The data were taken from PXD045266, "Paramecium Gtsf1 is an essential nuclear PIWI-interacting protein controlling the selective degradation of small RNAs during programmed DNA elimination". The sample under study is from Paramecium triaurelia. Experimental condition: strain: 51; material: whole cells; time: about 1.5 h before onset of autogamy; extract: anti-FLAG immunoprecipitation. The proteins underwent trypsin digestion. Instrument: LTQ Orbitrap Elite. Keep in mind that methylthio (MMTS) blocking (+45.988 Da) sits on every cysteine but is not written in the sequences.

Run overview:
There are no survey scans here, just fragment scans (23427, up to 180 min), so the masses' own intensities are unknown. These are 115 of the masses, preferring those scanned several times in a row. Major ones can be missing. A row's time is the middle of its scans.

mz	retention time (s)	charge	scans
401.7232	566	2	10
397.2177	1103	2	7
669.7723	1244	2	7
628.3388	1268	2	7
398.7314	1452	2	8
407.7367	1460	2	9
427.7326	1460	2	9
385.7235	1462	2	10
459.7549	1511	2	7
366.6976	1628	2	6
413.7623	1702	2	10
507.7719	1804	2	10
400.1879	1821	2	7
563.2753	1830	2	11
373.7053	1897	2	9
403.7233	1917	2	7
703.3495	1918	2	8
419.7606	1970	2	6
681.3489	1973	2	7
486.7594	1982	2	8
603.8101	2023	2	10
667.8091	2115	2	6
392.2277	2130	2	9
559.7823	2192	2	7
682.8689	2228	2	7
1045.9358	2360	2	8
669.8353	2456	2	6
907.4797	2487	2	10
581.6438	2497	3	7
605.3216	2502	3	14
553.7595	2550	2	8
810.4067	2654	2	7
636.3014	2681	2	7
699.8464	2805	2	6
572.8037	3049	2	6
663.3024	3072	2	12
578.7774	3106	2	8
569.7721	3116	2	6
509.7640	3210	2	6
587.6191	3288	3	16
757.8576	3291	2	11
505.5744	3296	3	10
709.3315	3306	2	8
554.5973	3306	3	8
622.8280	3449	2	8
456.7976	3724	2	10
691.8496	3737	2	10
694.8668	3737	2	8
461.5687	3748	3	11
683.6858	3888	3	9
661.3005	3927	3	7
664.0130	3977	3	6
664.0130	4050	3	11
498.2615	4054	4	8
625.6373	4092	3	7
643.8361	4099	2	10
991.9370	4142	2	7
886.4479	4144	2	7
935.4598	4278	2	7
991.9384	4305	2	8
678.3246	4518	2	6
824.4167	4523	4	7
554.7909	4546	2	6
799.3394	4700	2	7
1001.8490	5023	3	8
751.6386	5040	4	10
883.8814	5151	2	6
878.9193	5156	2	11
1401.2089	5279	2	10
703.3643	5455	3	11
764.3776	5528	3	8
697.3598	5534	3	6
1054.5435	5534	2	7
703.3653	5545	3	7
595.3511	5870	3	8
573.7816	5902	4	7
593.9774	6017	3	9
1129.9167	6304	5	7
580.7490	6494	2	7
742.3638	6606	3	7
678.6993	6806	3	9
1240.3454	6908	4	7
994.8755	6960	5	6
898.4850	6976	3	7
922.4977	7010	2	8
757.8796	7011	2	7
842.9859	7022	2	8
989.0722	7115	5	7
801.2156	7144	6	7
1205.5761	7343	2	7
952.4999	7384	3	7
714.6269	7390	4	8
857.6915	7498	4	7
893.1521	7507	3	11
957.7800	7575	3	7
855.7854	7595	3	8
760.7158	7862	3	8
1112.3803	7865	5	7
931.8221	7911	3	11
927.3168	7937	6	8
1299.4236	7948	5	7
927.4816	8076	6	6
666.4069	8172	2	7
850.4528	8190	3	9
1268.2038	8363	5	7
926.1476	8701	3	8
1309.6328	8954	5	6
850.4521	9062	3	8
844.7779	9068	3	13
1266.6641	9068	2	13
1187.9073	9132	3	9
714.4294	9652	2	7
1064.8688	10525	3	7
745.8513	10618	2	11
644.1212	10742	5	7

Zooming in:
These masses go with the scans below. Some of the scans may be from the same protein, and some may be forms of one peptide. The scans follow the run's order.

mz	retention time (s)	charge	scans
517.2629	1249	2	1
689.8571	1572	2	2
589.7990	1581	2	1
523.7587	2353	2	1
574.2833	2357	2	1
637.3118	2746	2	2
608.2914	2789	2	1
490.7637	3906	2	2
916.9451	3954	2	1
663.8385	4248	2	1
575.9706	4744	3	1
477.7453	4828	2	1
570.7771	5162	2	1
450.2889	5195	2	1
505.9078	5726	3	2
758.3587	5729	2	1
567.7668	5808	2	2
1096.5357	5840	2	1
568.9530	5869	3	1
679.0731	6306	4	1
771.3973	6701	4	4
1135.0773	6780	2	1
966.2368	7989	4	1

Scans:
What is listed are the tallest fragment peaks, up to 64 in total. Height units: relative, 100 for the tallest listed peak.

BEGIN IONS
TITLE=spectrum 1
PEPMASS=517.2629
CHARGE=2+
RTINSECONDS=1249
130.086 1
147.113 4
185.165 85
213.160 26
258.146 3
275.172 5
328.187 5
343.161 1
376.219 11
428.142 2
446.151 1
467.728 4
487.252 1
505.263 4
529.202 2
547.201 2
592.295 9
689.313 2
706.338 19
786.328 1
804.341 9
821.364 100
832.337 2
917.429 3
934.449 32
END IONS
Peptide candidates: {"VLDNSETQK": "almost certain"}
From: a variant or close relative of Uncharacterized protein (POCTA_138.1.T0090058, A0A8S1SCR8, Paramecium octaurelia)
Peak identities: y1-NH3 130.086, y1 147.113, a2 185.165, b2 213.160, y2-NH3 258.146, y2 275.172, b3 328.187, internal LDN 343.161, y3 376.219, internal DNSE 446.151, y8++ 467.728, y4-H2O 487.252, y4 505.263, y5 592.295, y6-NH3 689.313, y6 706.338, y7-NH3 804.341, y7 821.364, y8-NH3 917.429, y8 934.449

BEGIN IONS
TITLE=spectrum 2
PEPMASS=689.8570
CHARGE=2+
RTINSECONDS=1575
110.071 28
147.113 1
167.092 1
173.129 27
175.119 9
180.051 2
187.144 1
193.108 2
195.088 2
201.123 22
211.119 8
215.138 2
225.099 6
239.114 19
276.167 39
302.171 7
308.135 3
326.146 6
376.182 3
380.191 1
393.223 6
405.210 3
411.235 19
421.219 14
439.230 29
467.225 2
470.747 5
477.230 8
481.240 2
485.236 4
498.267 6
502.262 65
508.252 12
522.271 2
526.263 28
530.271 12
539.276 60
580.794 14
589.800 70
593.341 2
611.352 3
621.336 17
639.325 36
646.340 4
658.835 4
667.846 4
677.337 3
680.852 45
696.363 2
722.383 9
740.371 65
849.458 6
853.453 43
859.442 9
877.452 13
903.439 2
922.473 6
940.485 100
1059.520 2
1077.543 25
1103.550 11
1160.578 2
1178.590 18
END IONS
Peptide candidates: {"SITHSITHPETR": "almost certain"}
From: a variant or close relative of Uncharacterized protein (POCTA_138.1.T0090058, A0A8S1SCR8, Paramecium octaurelia)
Peak identities: Imm-H 110.071, a2 173.129, y1 175.119, internal IT-CO 187.144, b2 201.123, internal TH-CO 211.119, internal IT 215.138, internal HS 225.099, internal TH 239.114, y2 276.167, b3 302.171, internal THS-H2O 308.135, internal THS 326.146, y3 405.210, a4 411.235, b4-H2O 421.219, b4 439.230, y8++ 470.747, y4-NH3 485.236, a5 498.267, y4 502.262, b5-H2O 508.252, b5 526.263, y9-H2O++ 530.271, y9++ 539.276, y10-H2O++ 580.794, y10++ 589.800, b6-H2O 621.336, y5 639.325, y11++ 646.340, prec-H2O++ 680.852, b7-H2O 722.383, y6 740.371, a8 849.458, y7 853.453, b8-H2O 859.442, b8 877.452, y8-H2O 922.473, y8 940.485, y9 1077.543, b10 1103.550, y10-H2O 1160.578, y10 1178.590

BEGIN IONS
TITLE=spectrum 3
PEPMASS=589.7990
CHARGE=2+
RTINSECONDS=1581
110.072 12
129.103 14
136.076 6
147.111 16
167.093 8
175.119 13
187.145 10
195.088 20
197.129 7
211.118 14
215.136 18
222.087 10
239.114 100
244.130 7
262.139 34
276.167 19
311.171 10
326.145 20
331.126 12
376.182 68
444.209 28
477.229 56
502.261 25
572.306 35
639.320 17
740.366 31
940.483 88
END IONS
Against scan 2, the neutral mass is about 200.12 Da lighter. Recurring here: that scan's y1, y2, y4, y5, y6 and y8. Moved by the same mass: scan 2's b4 to 239.114 (b2 here), b5 to 326.145 (b3 here).
Peptide candidates: {"THSITHPETR": "almost certain"}
From: a variant or close relative of Uncharacterized protein (POCTA_138.1.T0090058, A0A8S1SCR8, Paramecium octaurelia)
Peak identities: Imm-H 110.072, y1 175.119, a2 211.118, b2 239.114, y2 276.167, b3 326.145, y4 502.261, y5 639.320, y6 740.366, y8 940.483

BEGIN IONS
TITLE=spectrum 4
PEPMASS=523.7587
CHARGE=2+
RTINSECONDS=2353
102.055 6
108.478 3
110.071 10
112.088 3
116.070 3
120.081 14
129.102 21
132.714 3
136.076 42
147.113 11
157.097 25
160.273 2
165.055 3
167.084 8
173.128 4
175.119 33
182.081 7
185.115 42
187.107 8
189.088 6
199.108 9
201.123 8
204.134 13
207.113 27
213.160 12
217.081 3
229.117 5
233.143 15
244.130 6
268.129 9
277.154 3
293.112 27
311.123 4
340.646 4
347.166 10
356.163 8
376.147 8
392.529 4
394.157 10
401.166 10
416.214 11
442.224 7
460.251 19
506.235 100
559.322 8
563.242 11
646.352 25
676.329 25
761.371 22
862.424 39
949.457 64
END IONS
Peptide candidates: {"PSTDSVLGDR": "almost certain"}
From: a variant or close relative of Uncharacterized protein (POCTA_138.1.T0090058, A0A8S1SCR8, Paramecium octaurelia)
Peak identities: Imm-R-NH3 112.088, a2 157.097, b2-H2O 167.084, y1 175.119, b3-H2O 268.129, y3 347.166, b4 401.166, y4 460.251, y5 559.322, y6 646.352, y7 761.371, y8 862.424, y9 949.457

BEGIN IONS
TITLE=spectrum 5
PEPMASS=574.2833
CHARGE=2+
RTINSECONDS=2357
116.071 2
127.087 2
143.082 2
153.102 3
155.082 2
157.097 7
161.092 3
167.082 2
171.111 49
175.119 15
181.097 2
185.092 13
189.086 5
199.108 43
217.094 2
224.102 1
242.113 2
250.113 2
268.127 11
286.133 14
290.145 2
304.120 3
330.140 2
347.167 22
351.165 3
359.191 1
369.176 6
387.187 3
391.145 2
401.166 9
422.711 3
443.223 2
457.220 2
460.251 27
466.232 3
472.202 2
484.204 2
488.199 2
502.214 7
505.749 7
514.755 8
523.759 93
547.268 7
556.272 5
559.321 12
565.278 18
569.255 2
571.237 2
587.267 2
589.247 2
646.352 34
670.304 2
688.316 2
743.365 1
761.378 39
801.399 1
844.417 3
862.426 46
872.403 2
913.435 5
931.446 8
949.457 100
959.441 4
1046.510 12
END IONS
Relative to scan 4, this peptide measures about 101.05 Da heavier. Recurring here: that scan's y1, y3, y4, y5, y6, y7, y8 and y9. Shifted by that mass: that scan's b4 to 502.214 (b5 here).
Peptide candidates: {"TPSTDSVLGDR": "almost certain"}
From: a variant or close relative of Uncharacterized protein (POCTA_138.1.T0090058, A0A8S1SCR8, Paramecium octaurelia)
Peak identities: internal PS-CO 157.097, internal ST-CO 161.092, internal PS-H2O 167.082, a2 171.111, y1 175.119, b2-H2O 181.097, internal PS 185.092, internal ST 189.086, b2 199.108, b3-H2O 268.127, y2 290.145, y3-NH3 330.140, y3 347.167, a4 359.191, b4-H2O 369.176, b4 387.187, internal STDS 391.145, internal PSTD 401.166, y8-H2O++ 422.711, y4-NH3 443.223, y4 460.251, y9-H2O++ 466.232, b5-H2O 484.204, internal PSTDS 488.199, b5 502.214, y10-H2O++ 514.755, y10++ 523.759, y5 559.321, prec-H2O++ 565.278, b6-H2O 571.237, internal PSTDSV 587.267, b6 589.247, y6 646.352, b7-H2O 670.304, b7 688.316, y7-H2O 743.365, y7 761.378, b8 801.399, y8-H2O 844.417, y8 862.426, y9-H2O 931.446, y9 949.457, y10 1046.510

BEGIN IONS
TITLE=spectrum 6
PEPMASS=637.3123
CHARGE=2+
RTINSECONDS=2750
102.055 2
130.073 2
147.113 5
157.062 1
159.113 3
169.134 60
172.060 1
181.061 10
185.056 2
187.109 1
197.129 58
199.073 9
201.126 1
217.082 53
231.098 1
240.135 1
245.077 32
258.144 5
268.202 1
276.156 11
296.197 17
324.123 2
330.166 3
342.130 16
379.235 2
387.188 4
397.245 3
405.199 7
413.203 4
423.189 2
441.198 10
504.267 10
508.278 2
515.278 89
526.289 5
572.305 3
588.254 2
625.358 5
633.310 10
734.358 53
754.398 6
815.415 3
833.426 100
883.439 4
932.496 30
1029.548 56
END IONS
Peptide candidates: {"DEPVVTEVEEK": "almost certain"}
From: a variant or close relative of Uncharacterized protein (POCTA_138.1.T0090058, A0A8S1SCR8, Paramecium octaurelia)
Peak identities: Imm-E 102.055, y1 147.113, internal PV-CO 169.134, internal PV 197.129, a2 217.082, internal TE 231.098, b2 245.077, y2-H2O 258.144, y2 276.156, internal PVV 296.197, b3-H2O 324.123, internal VTE 330.166, b3 342.130, y3-H2O 387.188, internal PVVT 397.245, y3 405.199, a4 413.203, b4-H2O 423.189, b4 441.198, y4 504.267, y9++ 515.278, internal PVVTE 526.289, internal PVVTEV 625.358, y5 633.310, y6 734.358, y7-H2O 815.415, y7 833.426, y8 932.496, y9 1029.548

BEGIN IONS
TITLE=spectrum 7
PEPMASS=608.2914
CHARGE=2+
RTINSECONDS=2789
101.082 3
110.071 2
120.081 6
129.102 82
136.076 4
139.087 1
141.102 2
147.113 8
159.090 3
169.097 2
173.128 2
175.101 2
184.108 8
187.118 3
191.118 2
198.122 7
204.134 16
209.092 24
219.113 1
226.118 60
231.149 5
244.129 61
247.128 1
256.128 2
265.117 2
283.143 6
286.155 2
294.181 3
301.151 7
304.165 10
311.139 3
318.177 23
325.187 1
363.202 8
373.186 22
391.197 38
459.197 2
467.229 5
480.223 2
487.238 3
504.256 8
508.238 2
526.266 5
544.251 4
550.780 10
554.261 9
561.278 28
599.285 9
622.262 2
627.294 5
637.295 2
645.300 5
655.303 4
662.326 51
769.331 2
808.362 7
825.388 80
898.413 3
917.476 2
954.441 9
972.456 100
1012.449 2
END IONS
Peptide candidates: unknown

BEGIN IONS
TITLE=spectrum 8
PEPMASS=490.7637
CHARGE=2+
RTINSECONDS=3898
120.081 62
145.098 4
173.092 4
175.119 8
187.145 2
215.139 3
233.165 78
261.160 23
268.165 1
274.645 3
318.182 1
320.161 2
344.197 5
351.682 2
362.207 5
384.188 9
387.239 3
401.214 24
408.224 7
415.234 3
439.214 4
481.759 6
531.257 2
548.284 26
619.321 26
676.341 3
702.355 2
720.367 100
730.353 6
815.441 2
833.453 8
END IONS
Peptide candidates: {"FLTAFPER": "almost certain"}
From: a variant or close relative of Uncharacterized protein (POCTA_138.1.T0090058, A0A8S1SCR8, Paramecium octaurelia)
Peak identities: Imm-F 120.081, internal TA-CO 145.098, internal TA 173.092, y1 175.119, internal LT-CO 187.145, internal LT 215.139, a2 233.165, b2 261.160, y4++ 274.645, internal TAF 320.161, b3-H2O 344.197, y6-H2O++ 351.682, b3 362.207, y3-NH3 384.188, y3 401.214, y7-H2O++ 408.224, b4-H2O 415.234, prec-H2O++ 481.759, y4-NH3 531.257, y4 548.284, y5 619.321, y6-H2O 702.355, y6 720.367, y7-H2O 815.441, y7 833.453

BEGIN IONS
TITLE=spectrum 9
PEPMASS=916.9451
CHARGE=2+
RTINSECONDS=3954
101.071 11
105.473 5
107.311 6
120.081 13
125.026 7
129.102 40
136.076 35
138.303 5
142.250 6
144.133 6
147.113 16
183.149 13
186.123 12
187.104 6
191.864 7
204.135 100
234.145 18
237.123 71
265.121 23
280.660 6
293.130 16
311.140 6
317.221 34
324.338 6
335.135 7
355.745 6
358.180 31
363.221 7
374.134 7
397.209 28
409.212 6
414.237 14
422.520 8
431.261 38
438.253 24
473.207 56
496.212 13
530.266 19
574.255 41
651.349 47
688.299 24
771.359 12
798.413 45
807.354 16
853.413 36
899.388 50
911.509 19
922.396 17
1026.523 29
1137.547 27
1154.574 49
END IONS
Peptide candidates: {"SYADNKQDIFGYNIGK": "almost certain"}
From: a variant or close relative of Uncharacterized protein (POCTA_138.1.T0090058, A0A8S1SCR8, Paramecium octaurelia)
Peak identities: Imm-Q 101.071, Imm-F 120.081, y1-H2O 129.102, Imm-Y 136.076, y1 147.113, y2-H2O 186.123, y2 204.135, y3 317.221, internal GYN 335.135, y4-NH3 414.237, y4 431.261, y6 651.349, y7 798.413, b7 807.354, y8 911.509, b8 922.396, y9 1026.523, y10-NH3 1137.547, y10 1154.574

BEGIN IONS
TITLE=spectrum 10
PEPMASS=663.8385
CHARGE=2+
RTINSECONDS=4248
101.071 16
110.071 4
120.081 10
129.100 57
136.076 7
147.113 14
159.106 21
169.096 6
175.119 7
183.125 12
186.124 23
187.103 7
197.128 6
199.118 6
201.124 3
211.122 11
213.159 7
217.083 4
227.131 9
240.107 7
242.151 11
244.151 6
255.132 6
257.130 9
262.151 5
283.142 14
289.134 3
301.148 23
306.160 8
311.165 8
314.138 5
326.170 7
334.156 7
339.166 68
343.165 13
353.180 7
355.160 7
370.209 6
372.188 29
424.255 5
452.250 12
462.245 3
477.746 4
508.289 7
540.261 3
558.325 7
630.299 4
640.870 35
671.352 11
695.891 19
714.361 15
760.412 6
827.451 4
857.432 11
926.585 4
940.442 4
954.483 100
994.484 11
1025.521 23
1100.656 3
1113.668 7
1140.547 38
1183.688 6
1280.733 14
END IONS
Peptide candidates: {"GKDAPWYFVSR isolated at M+1": "almost certain"}
From: Uncharacterized protein (POCTA_138.1.T0090058, A0A8S1SCR8, Paramecium octaurelia)
Peak identities: Imm-F 120.081, Imm-Y 136.076, b2-NH3 169.096, y1 175.119, b2 186.124, y2 262.151, b3-H2O 283.142, b3 301.148, b4-NH3 355.160, b4 372.188, y7++ 477.746, y4 508.289, y5 671.352, y6 857.432, y7 954.483, y8 1025.521, y9 1140.547

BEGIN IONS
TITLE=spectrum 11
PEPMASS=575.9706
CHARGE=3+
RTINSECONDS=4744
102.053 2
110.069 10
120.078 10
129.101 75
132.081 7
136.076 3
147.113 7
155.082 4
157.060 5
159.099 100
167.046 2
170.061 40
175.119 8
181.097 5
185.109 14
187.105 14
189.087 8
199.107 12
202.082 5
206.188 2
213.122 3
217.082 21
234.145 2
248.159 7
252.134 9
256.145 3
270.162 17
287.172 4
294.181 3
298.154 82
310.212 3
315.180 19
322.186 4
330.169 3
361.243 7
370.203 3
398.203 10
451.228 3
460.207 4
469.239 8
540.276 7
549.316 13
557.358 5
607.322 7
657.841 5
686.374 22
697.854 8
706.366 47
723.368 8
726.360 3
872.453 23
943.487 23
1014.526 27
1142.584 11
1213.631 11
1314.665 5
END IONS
Peptide candidates: {"WKPTAQAAWHNIFR": "almost certain"}
From: a variant or close relative of Uncharacterized protein (POCTA_138.1.T0090058, A0A8S1SCR8, Paramecium octaurelia)
Peak identities: Imm-H 110.069, Imm-F 120.078, y1 175.119, internal PT-H2O 181.097, internal PT 199.107, b2-NH3 298.154, b2 315.180, y2 322.186, internal PTAQ 398.203, internal PTAQA 469.239, internal PTAQAA 540.276, y4 549.316, y10++ 607.322, y11++ 657.841, y5 686.374, y12-NH3++ 697.854, y12++ 706.366, y6 872.453, y7 943.487, y8 1014.526, y9 1142.584, y10 1213.631, y11 1314.665

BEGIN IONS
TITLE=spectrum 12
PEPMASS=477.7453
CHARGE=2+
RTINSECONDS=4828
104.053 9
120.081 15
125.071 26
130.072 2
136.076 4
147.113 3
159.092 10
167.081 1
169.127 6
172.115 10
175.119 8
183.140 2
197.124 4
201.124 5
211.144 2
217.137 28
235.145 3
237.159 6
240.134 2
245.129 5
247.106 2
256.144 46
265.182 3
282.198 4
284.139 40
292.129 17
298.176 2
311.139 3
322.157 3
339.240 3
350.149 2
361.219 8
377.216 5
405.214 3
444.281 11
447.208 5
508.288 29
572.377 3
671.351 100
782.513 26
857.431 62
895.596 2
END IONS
Peptide candidates: {"PWYFVSR": "almost certain"}
From: Uncharacterized protein (POCTA_138.1.T0090058, A0A8S1SCR8, Paramecium octaurelia)
Peak identities: Imm-F 120.081, Imm-Y 136.076, Imm-W 159.092, y1 175.119, a2 256.144, b2 284.139, internal YF 311.139, internal WY-CO 322.157, internal WY 350.149, y3 361.219, b3 447.208, y4 508.288, y5 671.351, y6 857.431

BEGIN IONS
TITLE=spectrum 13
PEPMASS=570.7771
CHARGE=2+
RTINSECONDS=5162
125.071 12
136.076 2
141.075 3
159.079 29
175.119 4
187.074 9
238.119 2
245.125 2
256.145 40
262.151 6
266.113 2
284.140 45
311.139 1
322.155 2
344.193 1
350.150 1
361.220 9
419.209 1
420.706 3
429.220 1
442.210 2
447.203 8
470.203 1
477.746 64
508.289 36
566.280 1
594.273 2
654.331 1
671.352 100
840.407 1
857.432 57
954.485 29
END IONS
Against scan 12, this peptide measures about 186.06 Da heavier. Shared peaks include that scan's y1, y3, y4, y5 and y6. Moved by the same mass: that scan's b2 to 470.203 (b4 here).
Peptide candidates: {"DAPWYFVSR": "almost certain"}
From: Uncharacterized protein (POCTA_138.1.T0090058, A0A8S1SCR8, Paramecium octaurelia)
Peak identities: Imm-Y 136.076, a2 159.079, y1 175.119, b2 187.074, y2-NH3 245.125, internal PW-CO 256.145, y2 262.151, b3-H2O 266.113, internal PW 284.140, internal YF 311.139, internal WY-CO 322.155, y3-NH3 344.193, internal WY 350.150, y3 361.220, y6-NH3++ 420.706, y6++ 429.220, a4 442.210, internal PWY 447.203, b4 470.203, y7++ 477.746, y4 508.289, internal PWYF 594.273, y5-NH3 654.331, y5 671.352, y6-NH3 840.407, y6 857.432, y7 954.485

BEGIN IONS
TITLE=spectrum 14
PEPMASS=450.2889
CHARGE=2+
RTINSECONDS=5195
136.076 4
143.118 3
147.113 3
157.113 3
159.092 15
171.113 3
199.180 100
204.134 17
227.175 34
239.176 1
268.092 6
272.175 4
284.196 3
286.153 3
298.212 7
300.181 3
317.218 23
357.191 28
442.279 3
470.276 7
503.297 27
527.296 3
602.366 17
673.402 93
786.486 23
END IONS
Peptide candidates: {"LLAVWLGK": "almost certain"}
From: Uncharacterized protein (POCTA_138.1.T0090058, A0A8S1SCR8, Paramecium octaurelia)
Peak identities: internal AV-CO 143.118, y1 147.113, Imm-W 159.092, internal AV 171.113, a2 199.180, y2 204.134, b2 227.175, internal LAV 284.196, internal VW 286.153, b3 298.212, y3 317.218, internal AVW 357.191, internal LAVW 470.276, y4 503.297, y5 602.366, y6 673.402, y7 786.486

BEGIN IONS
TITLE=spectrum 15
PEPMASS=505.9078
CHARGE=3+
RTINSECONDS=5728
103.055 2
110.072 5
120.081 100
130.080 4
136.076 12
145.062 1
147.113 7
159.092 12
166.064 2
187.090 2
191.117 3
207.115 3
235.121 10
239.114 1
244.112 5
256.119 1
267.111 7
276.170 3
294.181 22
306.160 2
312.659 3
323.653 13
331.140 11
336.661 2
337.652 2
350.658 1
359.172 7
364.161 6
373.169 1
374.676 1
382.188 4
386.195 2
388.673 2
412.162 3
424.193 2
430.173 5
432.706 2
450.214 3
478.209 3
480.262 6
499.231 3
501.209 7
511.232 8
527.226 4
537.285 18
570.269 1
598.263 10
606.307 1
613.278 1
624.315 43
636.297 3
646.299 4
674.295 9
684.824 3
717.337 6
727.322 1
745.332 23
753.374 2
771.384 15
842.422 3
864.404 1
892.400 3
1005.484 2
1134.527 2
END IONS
Peptide candidates: {"FPHEYAFSGWFK": "almost certain"}
From: Uncharacterized protein (POCTA_138.1.T0090058, A0A8S1SCR8, Paramecium octaurelia)
Peak identities: Imm-H 110.072, Imm-F 120.081, Imm-Y 136.076, internal SG 145.062, y1 147.113, Imm-W 159.092, internal PH 235.121, internal HE-CO 239.114, b4++ 256.119, internal HE 267.111, y2-H2O 276.170, y2 294.181, y5++ 312.659, internal SGW 331.140, b5++ 337.652, b6-H2O++ 364.161, b6++ 373.169, b3 382.188, y6++ 386.195, internal HEY-H2O 412.162, internal HEY 430.173, internal FSGW 478.209, y3 480.262, internal HEYA 501.209, b4 511.232, internal PHEY 527.226, y4 537.285, internal PHEYA 598.263, y5-H2O 606.307, y5 624.315, y10++ 636.297, a5 646.299, b5 674.295, y11++ 684.824, a6 717.337, b6-H2O 727.322, b6 745.332, y6-H2O 753.374, y6 771.384, y7 842.422, a7 864.404, b7 892.400, y8 1005.484, y9 1134.527

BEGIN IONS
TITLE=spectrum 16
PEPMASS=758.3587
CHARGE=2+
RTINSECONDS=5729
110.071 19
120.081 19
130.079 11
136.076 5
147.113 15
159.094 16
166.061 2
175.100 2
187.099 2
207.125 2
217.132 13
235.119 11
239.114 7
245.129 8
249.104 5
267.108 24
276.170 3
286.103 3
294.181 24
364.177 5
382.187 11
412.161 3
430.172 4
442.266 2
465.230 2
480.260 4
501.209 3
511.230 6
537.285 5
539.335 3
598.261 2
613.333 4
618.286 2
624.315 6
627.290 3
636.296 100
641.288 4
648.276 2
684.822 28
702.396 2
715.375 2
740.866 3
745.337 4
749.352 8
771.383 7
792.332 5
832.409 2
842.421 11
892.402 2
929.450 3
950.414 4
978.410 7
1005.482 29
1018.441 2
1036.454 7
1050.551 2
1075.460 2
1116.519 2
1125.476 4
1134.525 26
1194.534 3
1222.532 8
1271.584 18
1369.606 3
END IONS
The same neutral mass as scan 15, in a different charge state and at about the same time. The peaks in common include scan 15's y4, y5, y6, y7, y8, y9, y10++ and y11++.
Peptide candidates: {"FPHEYAFSGWFK": "almost certain"}
From: Uncharacterized protein (POCTA_138.1.T0090058, A0A8S1SCR8, Paramecium octaurelia)
Peak identities: Imm-H 110.071, Imm-F 120.081, Imm-Y 136.076, y1 147.113, Imm-W 159.094, internal PH-CO 207.125, a2 217.132, internal PH 235.119, internal HE-CO 239.114, b2 245.129, internal HE 267.108, y2-H2O 276.170, y2 294.181, b3-H2O 364.177, b3 382.187, internal HEY-H2O 412.161, internal HEY 430.172, y3 480.260, internal HEYA 501.209, b4 511.230, y4 537.285, internal PHEYA 598.261, y5 624.315, y10-H2O++ 627.290, y10++ 636.296, y11++ 684.822, b6 745.337, prec-H2O++ 749.352, y6 771.383, y7 842.421, b7 892.402, y8 1005.482, b9-H2O 1018.441, b9 1036.454, y9-H2O 1116.519, y9 1134.525, a10 1194.534, b10 1222.532, y10 1271.584, b11 1369.606

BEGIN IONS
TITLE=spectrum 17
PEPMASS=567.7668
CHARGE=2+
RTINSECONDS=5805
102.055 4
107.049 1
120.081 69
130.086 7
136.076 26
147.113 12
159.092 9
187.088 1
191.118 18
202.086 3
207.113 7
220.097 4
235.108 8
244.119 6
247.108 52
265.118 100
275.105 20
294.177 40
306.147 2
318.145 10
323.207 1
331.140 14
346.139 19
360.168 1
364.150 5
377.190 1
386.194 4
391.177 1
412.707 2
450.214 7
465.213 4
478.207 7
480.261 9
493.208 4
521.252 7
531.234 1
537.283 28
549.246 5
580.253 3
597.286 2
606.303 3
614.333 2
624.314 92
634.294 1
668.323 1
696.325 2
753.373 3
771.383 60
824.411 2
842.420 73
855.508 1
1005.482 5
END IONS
Compared with scan 15, the neutral mass is about 381.18 Da lighter. Recurring here: that scan's y1, y3, y4, y5, y6, y6++, y7 and y8. Moved by the same mass: that scan's b6 to 364.150 (b3 here).
Peptide candidates: {"EYAFSGWFK": "almost certain"}
From: Uncharacterized protein (POCTA_138.1.T0090058, A0A8S1SCR8, Paramecium octaurelia)
Peak identities: a1 102.055, Imm-F 120.081, y1-NH3 130.086, Imm-Y 136.076, y1 147.113, Imm-W 159.092, internal YA-CO 207.113, internal YA 235.108, a2 265.118, b2-H2O 275.105, internal AFS 306.147, internal SGW 331.140, b3-H2O 346.139, b3 364.150, y6-H2O++ 377.190, y6++ 386.194, internal GWF 391.177, y7-H2O++ 412.707, internal FSGW 478.207, y3 480.261, b4-H2O 493.208, y4 537.283, y5-H2O 606.303, y5 624.314, y6-H2O 753.373, y6 771.383, y7-H2O 824.411, y7 842.420, y8 1005.482

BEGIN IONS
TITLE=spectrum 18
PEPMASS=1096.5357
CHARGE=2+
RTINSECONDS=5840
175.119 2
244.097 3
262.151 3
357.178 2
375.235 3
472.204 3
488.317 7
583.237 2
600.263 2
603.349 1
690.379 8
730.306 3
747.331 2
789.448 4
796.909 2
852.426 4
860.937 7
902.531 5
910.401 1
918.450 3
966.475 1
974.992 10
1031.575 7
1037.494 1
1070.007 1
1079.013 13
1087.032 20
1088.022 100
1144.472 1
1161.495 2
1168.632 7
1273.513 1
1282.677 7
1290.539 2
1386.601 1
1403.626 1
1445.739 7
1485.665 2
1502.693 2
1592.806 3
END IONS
Peptide candidates: {"QDLDQFYNHELVSDIISR": "almost certain"}
From: a variant or close relative of Uncharacterized protein (POCTA_138.1.T0090058, A0A8S1SCR8, Paramecium octaurelia)
Peak identities: y1 175.119, y2 262.151, b3 357.178, y3 375.235, b4 472.204, y4 488.317, b5-NH3 583.237, b5 600.263, y5 603.349, y6 690.379, b6-NH3 730.306, b6 747.331, y7 789.448, y13++ 796.909, y14-NH3++ 852.426, y14++ 860.937, y8 902.531, b7 910.401, y15++ 918.450, y16-NH3++ 966.475, y16++ 974.992, y9 1031.575, prec-NH3++ 1088.022, b9-NH3 1144.472, b9 1161.495, y10 1168.632, b10-NH3 1273.513, y11 1282.677, b10 1290.539, b11-NH3 1386.601, b11 1403.626, y12 1445.739, b12-NH3 1485.665, b12 1502.693, y13 1592.806

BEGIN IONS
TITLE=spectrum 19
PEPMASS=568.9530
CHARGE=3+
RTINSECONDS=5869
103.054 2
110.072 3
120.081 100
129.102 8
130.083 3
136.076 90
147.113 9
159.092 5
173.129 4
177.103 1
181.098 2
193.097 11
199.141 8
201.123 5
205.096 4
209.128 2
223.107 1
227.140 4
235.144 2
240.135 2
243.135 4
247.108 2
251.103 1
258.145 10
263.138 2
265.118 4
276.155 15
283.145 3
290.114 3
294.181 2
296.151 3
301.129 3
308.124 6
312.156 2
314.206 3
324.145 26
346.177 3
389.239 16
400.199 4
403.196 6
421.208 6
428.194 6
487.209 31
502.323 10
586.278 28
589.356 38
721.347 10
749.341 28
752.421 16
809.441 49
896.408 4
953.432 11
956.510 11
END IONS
Peptide candidates: {"WHYVYFGYSLIEK": "almost certain"}
From: a variant or close relative of Uncharacterized protein (POCTA_138.1.T0090058, A0A8S1SCR8, Paramecium octaurelia)
Peak identities: Imm-H 110.072, Imm-F 120.081, y1-H2O 129.102, Imm-Y 136.076, y1 147.113, Imm-W 159.092, internal SL-CO 173.129, internal FG-CO 177.103, internal SL 201.123, internal FG 205.096, internal YS-CO 223.107, internal YV-CO 235.144, internal IE 243.135, internal YS 251.103, y2-H2O 258.145, internal YV 263.138, y2 276.155, internal GYS-H2O 290.114, a2 296.151, internal HY 301.129, internal GYS 308.124, internal SLI 314.206, b2 324.145, y3 389.239, internal HYV 400.199, internal GYSL 421.208, b3 487.209, y4 502.323, b4 586.278, y5 589.356, a5 721.347, b5 749.341, y6 752.421, y7 809.441, b6 896.408, b7 953.432, y8 956.510

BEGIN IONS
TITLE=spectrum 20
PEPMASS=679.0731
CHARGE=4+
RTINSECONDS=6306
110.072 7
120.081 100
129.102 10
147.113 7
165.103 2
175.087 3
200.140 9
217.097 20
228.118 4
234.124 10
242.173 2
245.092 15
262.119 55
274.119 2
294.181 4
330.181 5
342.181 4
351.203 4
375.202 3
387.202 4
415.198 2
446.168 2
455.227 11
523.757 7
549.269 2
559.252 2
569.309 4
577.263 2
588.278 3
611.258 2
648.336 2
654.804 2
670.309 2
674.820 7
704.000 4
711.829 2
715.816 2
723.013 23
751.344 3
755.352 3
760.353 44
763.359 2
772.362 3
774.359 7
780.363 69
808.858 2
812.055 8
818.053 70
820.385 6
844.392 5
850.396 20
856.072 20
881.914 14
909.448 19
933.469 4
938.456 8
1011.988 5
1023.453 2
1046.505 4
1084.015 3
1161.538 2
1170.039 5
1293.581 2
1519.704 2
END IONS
Peptide candidates: {"FNLGDGSFLKDPNFDHPQDAFGFK": "almost certain"}
From: a variant or close relative of Uncharacterized protein (POCTA_138.1.T0090058, A0A8S1SCR8, Paramecium octaurelia)
Peak identities: Imm-H 110.072, Imm-F 120.081, y1-H2O 129.102, y1 147.113, a2 234.124, b2-NH3 245.092, b2 262.119, y2 294.181, y3 351.203, b3 375.202, b4-NH3 415.198, y8++ 455.227, y9++ 523.757, internal PQDAF 559.252, y5 569.309, y15+++ 588.278, internal PNFDH 611.258, y11++ 654.804, prec-NH3++++ 674.820, y18+++ 704.000, y12++ 711.829, y19+++ 723.013, y13-H2O++ 751.344, y13++ 760.353, y21+++ 780.363, y14-H2O++ 808.858, y22+++ 818.053, y23+++ 856.072, y15++ 881.914, y8 909.448, y16++ 938.456, y17++ 1011.988, y9 1046.505, y19++ 1084.015, y10 1161.538, y21++ 1170.039, y13 1519.704

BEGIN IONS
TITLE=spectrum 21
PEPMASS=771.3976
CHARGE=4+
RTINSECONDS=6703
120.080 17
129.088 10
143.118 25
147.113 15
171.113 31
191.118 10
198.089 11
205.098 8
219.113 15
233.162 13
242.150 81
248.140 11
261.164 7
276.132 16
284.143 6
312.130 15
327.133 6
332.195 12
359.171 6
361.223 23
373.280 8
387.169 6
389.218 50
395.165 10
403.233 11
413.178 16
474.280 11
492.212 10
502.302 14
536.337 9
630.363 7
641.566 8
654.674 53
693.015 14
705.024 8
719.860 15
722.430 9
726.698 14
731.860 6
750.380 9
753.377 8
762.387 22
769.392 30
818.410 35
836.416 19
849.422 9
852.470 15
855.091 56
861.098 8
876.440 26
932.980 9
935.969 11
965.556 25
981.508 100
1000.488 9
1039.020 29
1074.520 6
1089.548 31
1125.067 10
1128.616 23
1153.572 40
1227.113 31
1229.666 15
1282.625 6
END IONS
Peptide candidates: {"AVAFIQFGATDPIDVVHQVTHPDNTYVK": "almost certain"}
From: a variant or close relative of Uncharacterized protein (POCTA_138.1.T0090058, A0A8S1SCR8, Paramecium octaurelia)
Peak identities: Imm-F 120.080, a2 143.118, y1 147.113, b2 171.113, internal AF-CO 191.118, internal FG 205.098, internal AF 219.113, b3 242.150, internal QF-CO 248.140, internal QF 276.132, internal AFI 332.195, a4 361.223, b4 389.218, b5 502.302, b6 630.363, y17+++ 654.674, y18+++ 693.015, y12++ 719.860, y19+++ 726.698, y20+++ 750.380, y13++ 769.392, y22+++ 818.410, y7 836.416, y23+++ 861.098, y15++ 876.440, y16++ 932.980, y17++ 981.508, y18++ 1039.020, y9 1074.520, y19++ 1089.548, y20++ 1125.067, y21++ 1153.572, y22++ 1227.113, y23-NH3++ 1282.625

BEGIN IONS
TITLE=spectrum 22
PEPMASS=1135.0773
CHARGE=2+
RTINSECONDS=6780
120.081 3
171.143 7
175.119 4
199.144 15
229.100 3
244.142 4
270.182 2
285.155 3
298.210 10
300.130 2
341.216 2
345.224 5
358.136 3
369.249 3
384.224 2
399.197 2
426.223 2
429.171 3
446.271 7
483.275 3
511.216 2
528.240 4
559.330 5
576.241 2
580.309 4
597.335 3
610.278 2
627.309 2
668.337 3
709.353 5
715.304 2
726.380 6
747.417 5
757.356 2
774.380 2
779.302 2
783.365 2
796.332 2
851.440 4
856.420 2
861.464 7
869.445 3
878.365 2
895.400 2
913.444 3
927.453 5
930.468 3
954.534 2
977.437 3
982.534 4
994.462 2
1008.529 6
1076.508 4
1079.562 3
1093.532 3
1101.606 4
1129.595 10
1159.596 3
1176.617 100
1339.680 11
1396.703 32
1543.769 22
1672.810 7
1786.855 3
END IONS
Peptide candidates: no peptide assigned

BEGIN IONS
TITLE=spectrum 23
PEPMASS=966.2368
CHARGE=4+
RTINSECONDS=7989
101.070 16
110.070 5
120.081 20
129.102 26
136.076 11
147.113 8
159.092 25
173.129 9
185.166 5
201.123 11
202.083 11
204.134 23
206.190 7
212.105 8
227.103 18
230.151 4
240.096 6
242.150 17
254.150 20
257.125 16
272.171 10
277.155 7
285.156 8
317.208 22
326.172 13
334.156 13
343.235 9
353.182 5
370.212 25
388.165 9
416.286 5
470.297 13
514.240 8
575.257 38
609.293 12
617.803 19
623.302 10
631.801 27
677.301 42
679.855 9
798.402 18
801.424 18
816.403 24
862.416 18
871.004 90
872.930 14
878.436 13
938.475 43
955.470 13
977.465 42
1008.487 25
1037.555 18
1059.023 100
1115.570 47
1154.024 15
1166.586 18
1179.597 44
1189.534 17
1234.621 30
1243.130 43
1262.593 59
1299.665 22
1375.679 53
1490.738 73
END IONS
Peptide candidates: {"DQNRYPGFNGLIQQIYFSTKPGVFLDSEDDVIGK isolated at M+1": "highly likely"}
From: Uncharacterized protein (POCTA_138.1.T0090058, A0A8S1SCR8, Paramecium octaurelia)
Peak identities: Imm-Q 101.070, Imm-F 120.081, y1-H2O 129.102, Imm-Y 136.076, y1 147.113, y2 204.134, internal TK 230.151, internal IQ 242.150, internal PGV 254.150, internal QQ 257.125, internal IY 277.155, internal NGL 285.156, internal IQQ 370.212, y4 416.286, b4 514.240, b10++ 575.257, b11++ 631.801, b5 677.301, b14++ 816.403, y8 862.416, y19++ 1059.023, y20++ 1115.570, y21++ 1179.597, b21++ 1234.621, b11 1262.593, b12 1375.679, y14 1490.738

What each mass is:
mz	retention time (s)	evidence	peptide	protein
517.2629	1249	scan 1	VLDNSETQK	a variant or close relative of Uncharacterized protein (A0A8S1SCR8)
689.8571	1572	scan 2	SITHSITHPETR	a variant or close relative of Uncharacterized protein (A0A8S1SCR8)
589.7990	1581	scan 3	THSITHPETR	a variant or close relative of Uncharacterized protein (A0A8S1SCR8)
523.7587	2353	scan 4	PSTDSVLGDR	a variant or close relative of Uncharacterized protein (A0A8S1SCR8)
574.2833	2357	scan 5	TPSTDSVLGDR	a variant or close relative of Uncharacterized protein (A0A8S1SCR8)
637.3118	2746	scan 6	DEPVVTEVEEK	a variant or close relative of Uncharacterized protein (A0A8S1SCR8)
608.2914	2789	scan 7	not assigned	-
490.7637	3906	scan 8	FLTAFPER	a variant or close relative of Uncharacterized protein (A0A8S1SCR8)
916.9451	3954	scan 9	SYADNKQDIFGYNIGK	a variant or close relative of Uncharacterized protein (A0A8S1SCR8)
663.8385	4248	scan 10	GKDAPWYFVSR isolated at M+1	Uncharacterized protein (A0A8S1SCR8)
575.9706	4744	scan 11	WKPTAQAAWHNIFR	a variant or close relative of Uncharacterized protein (A0A8S1SCR8)
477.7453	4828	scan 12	PWYFVSR	Uncharacterized protein (A0A8S1SCR8)
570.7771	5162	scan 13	DAPWYFVSR	Uncharacterized protein (A0A8S1SCR8)
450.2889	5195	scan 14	LLAVWLGK	Uncharacterized protein (A0A8S1SCR8)
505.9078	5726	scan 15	FPHEYAFSGWFK	Uncharacterized protein (A0A8S1SCR8)
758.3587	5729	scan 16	FPHEYAFSGWFK	Uncharacterized protein (A0A8S1SCR8)
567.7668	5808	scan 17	EYAFSGWFK	Uncharacterized protein (A0A8S1SCR8)
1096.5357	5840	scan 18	QDLDQFYNHELVSDIISR	a variant or close relative of Uncharacterized protein (A0A8S1SCR8)
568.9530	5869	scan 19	WHYVYFGYSLIEK	a variant or close relative of Uncharacterized protein (A0A8S1SCR8)
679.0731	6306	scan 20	FNLGDGSFLKDPNFDHPQDAFGFK	a variant or close relative of Uncharacterized protein (A0A8S1SCR8)
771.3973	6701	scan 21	AVAFIQFGATDPIDVVHQVTHPDNTYVK	a variant or close relative of Uncharacterized protein (A0A8S1SCR8)
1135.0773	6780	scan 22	not assigned	-
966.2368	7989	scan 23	DQNRYPGFNGLIQQIYFSTKPGVFLDSEDDVIGK isolated at M+1	Uncharacterized protein (A0A8S1SCR8)

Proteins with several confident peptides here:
- Scans 1, 2, 3, 4, 5, 6, 8, 9, 10, 11, 12, 13, 14, 15, 16, 17, 18, 19, 20, 21 and 23: 20 peptides of Uncharacterized protein (POCTA_138.1.T0090058, A0A8S1SCR8, Paramecium octaurelia) or of its close relatives.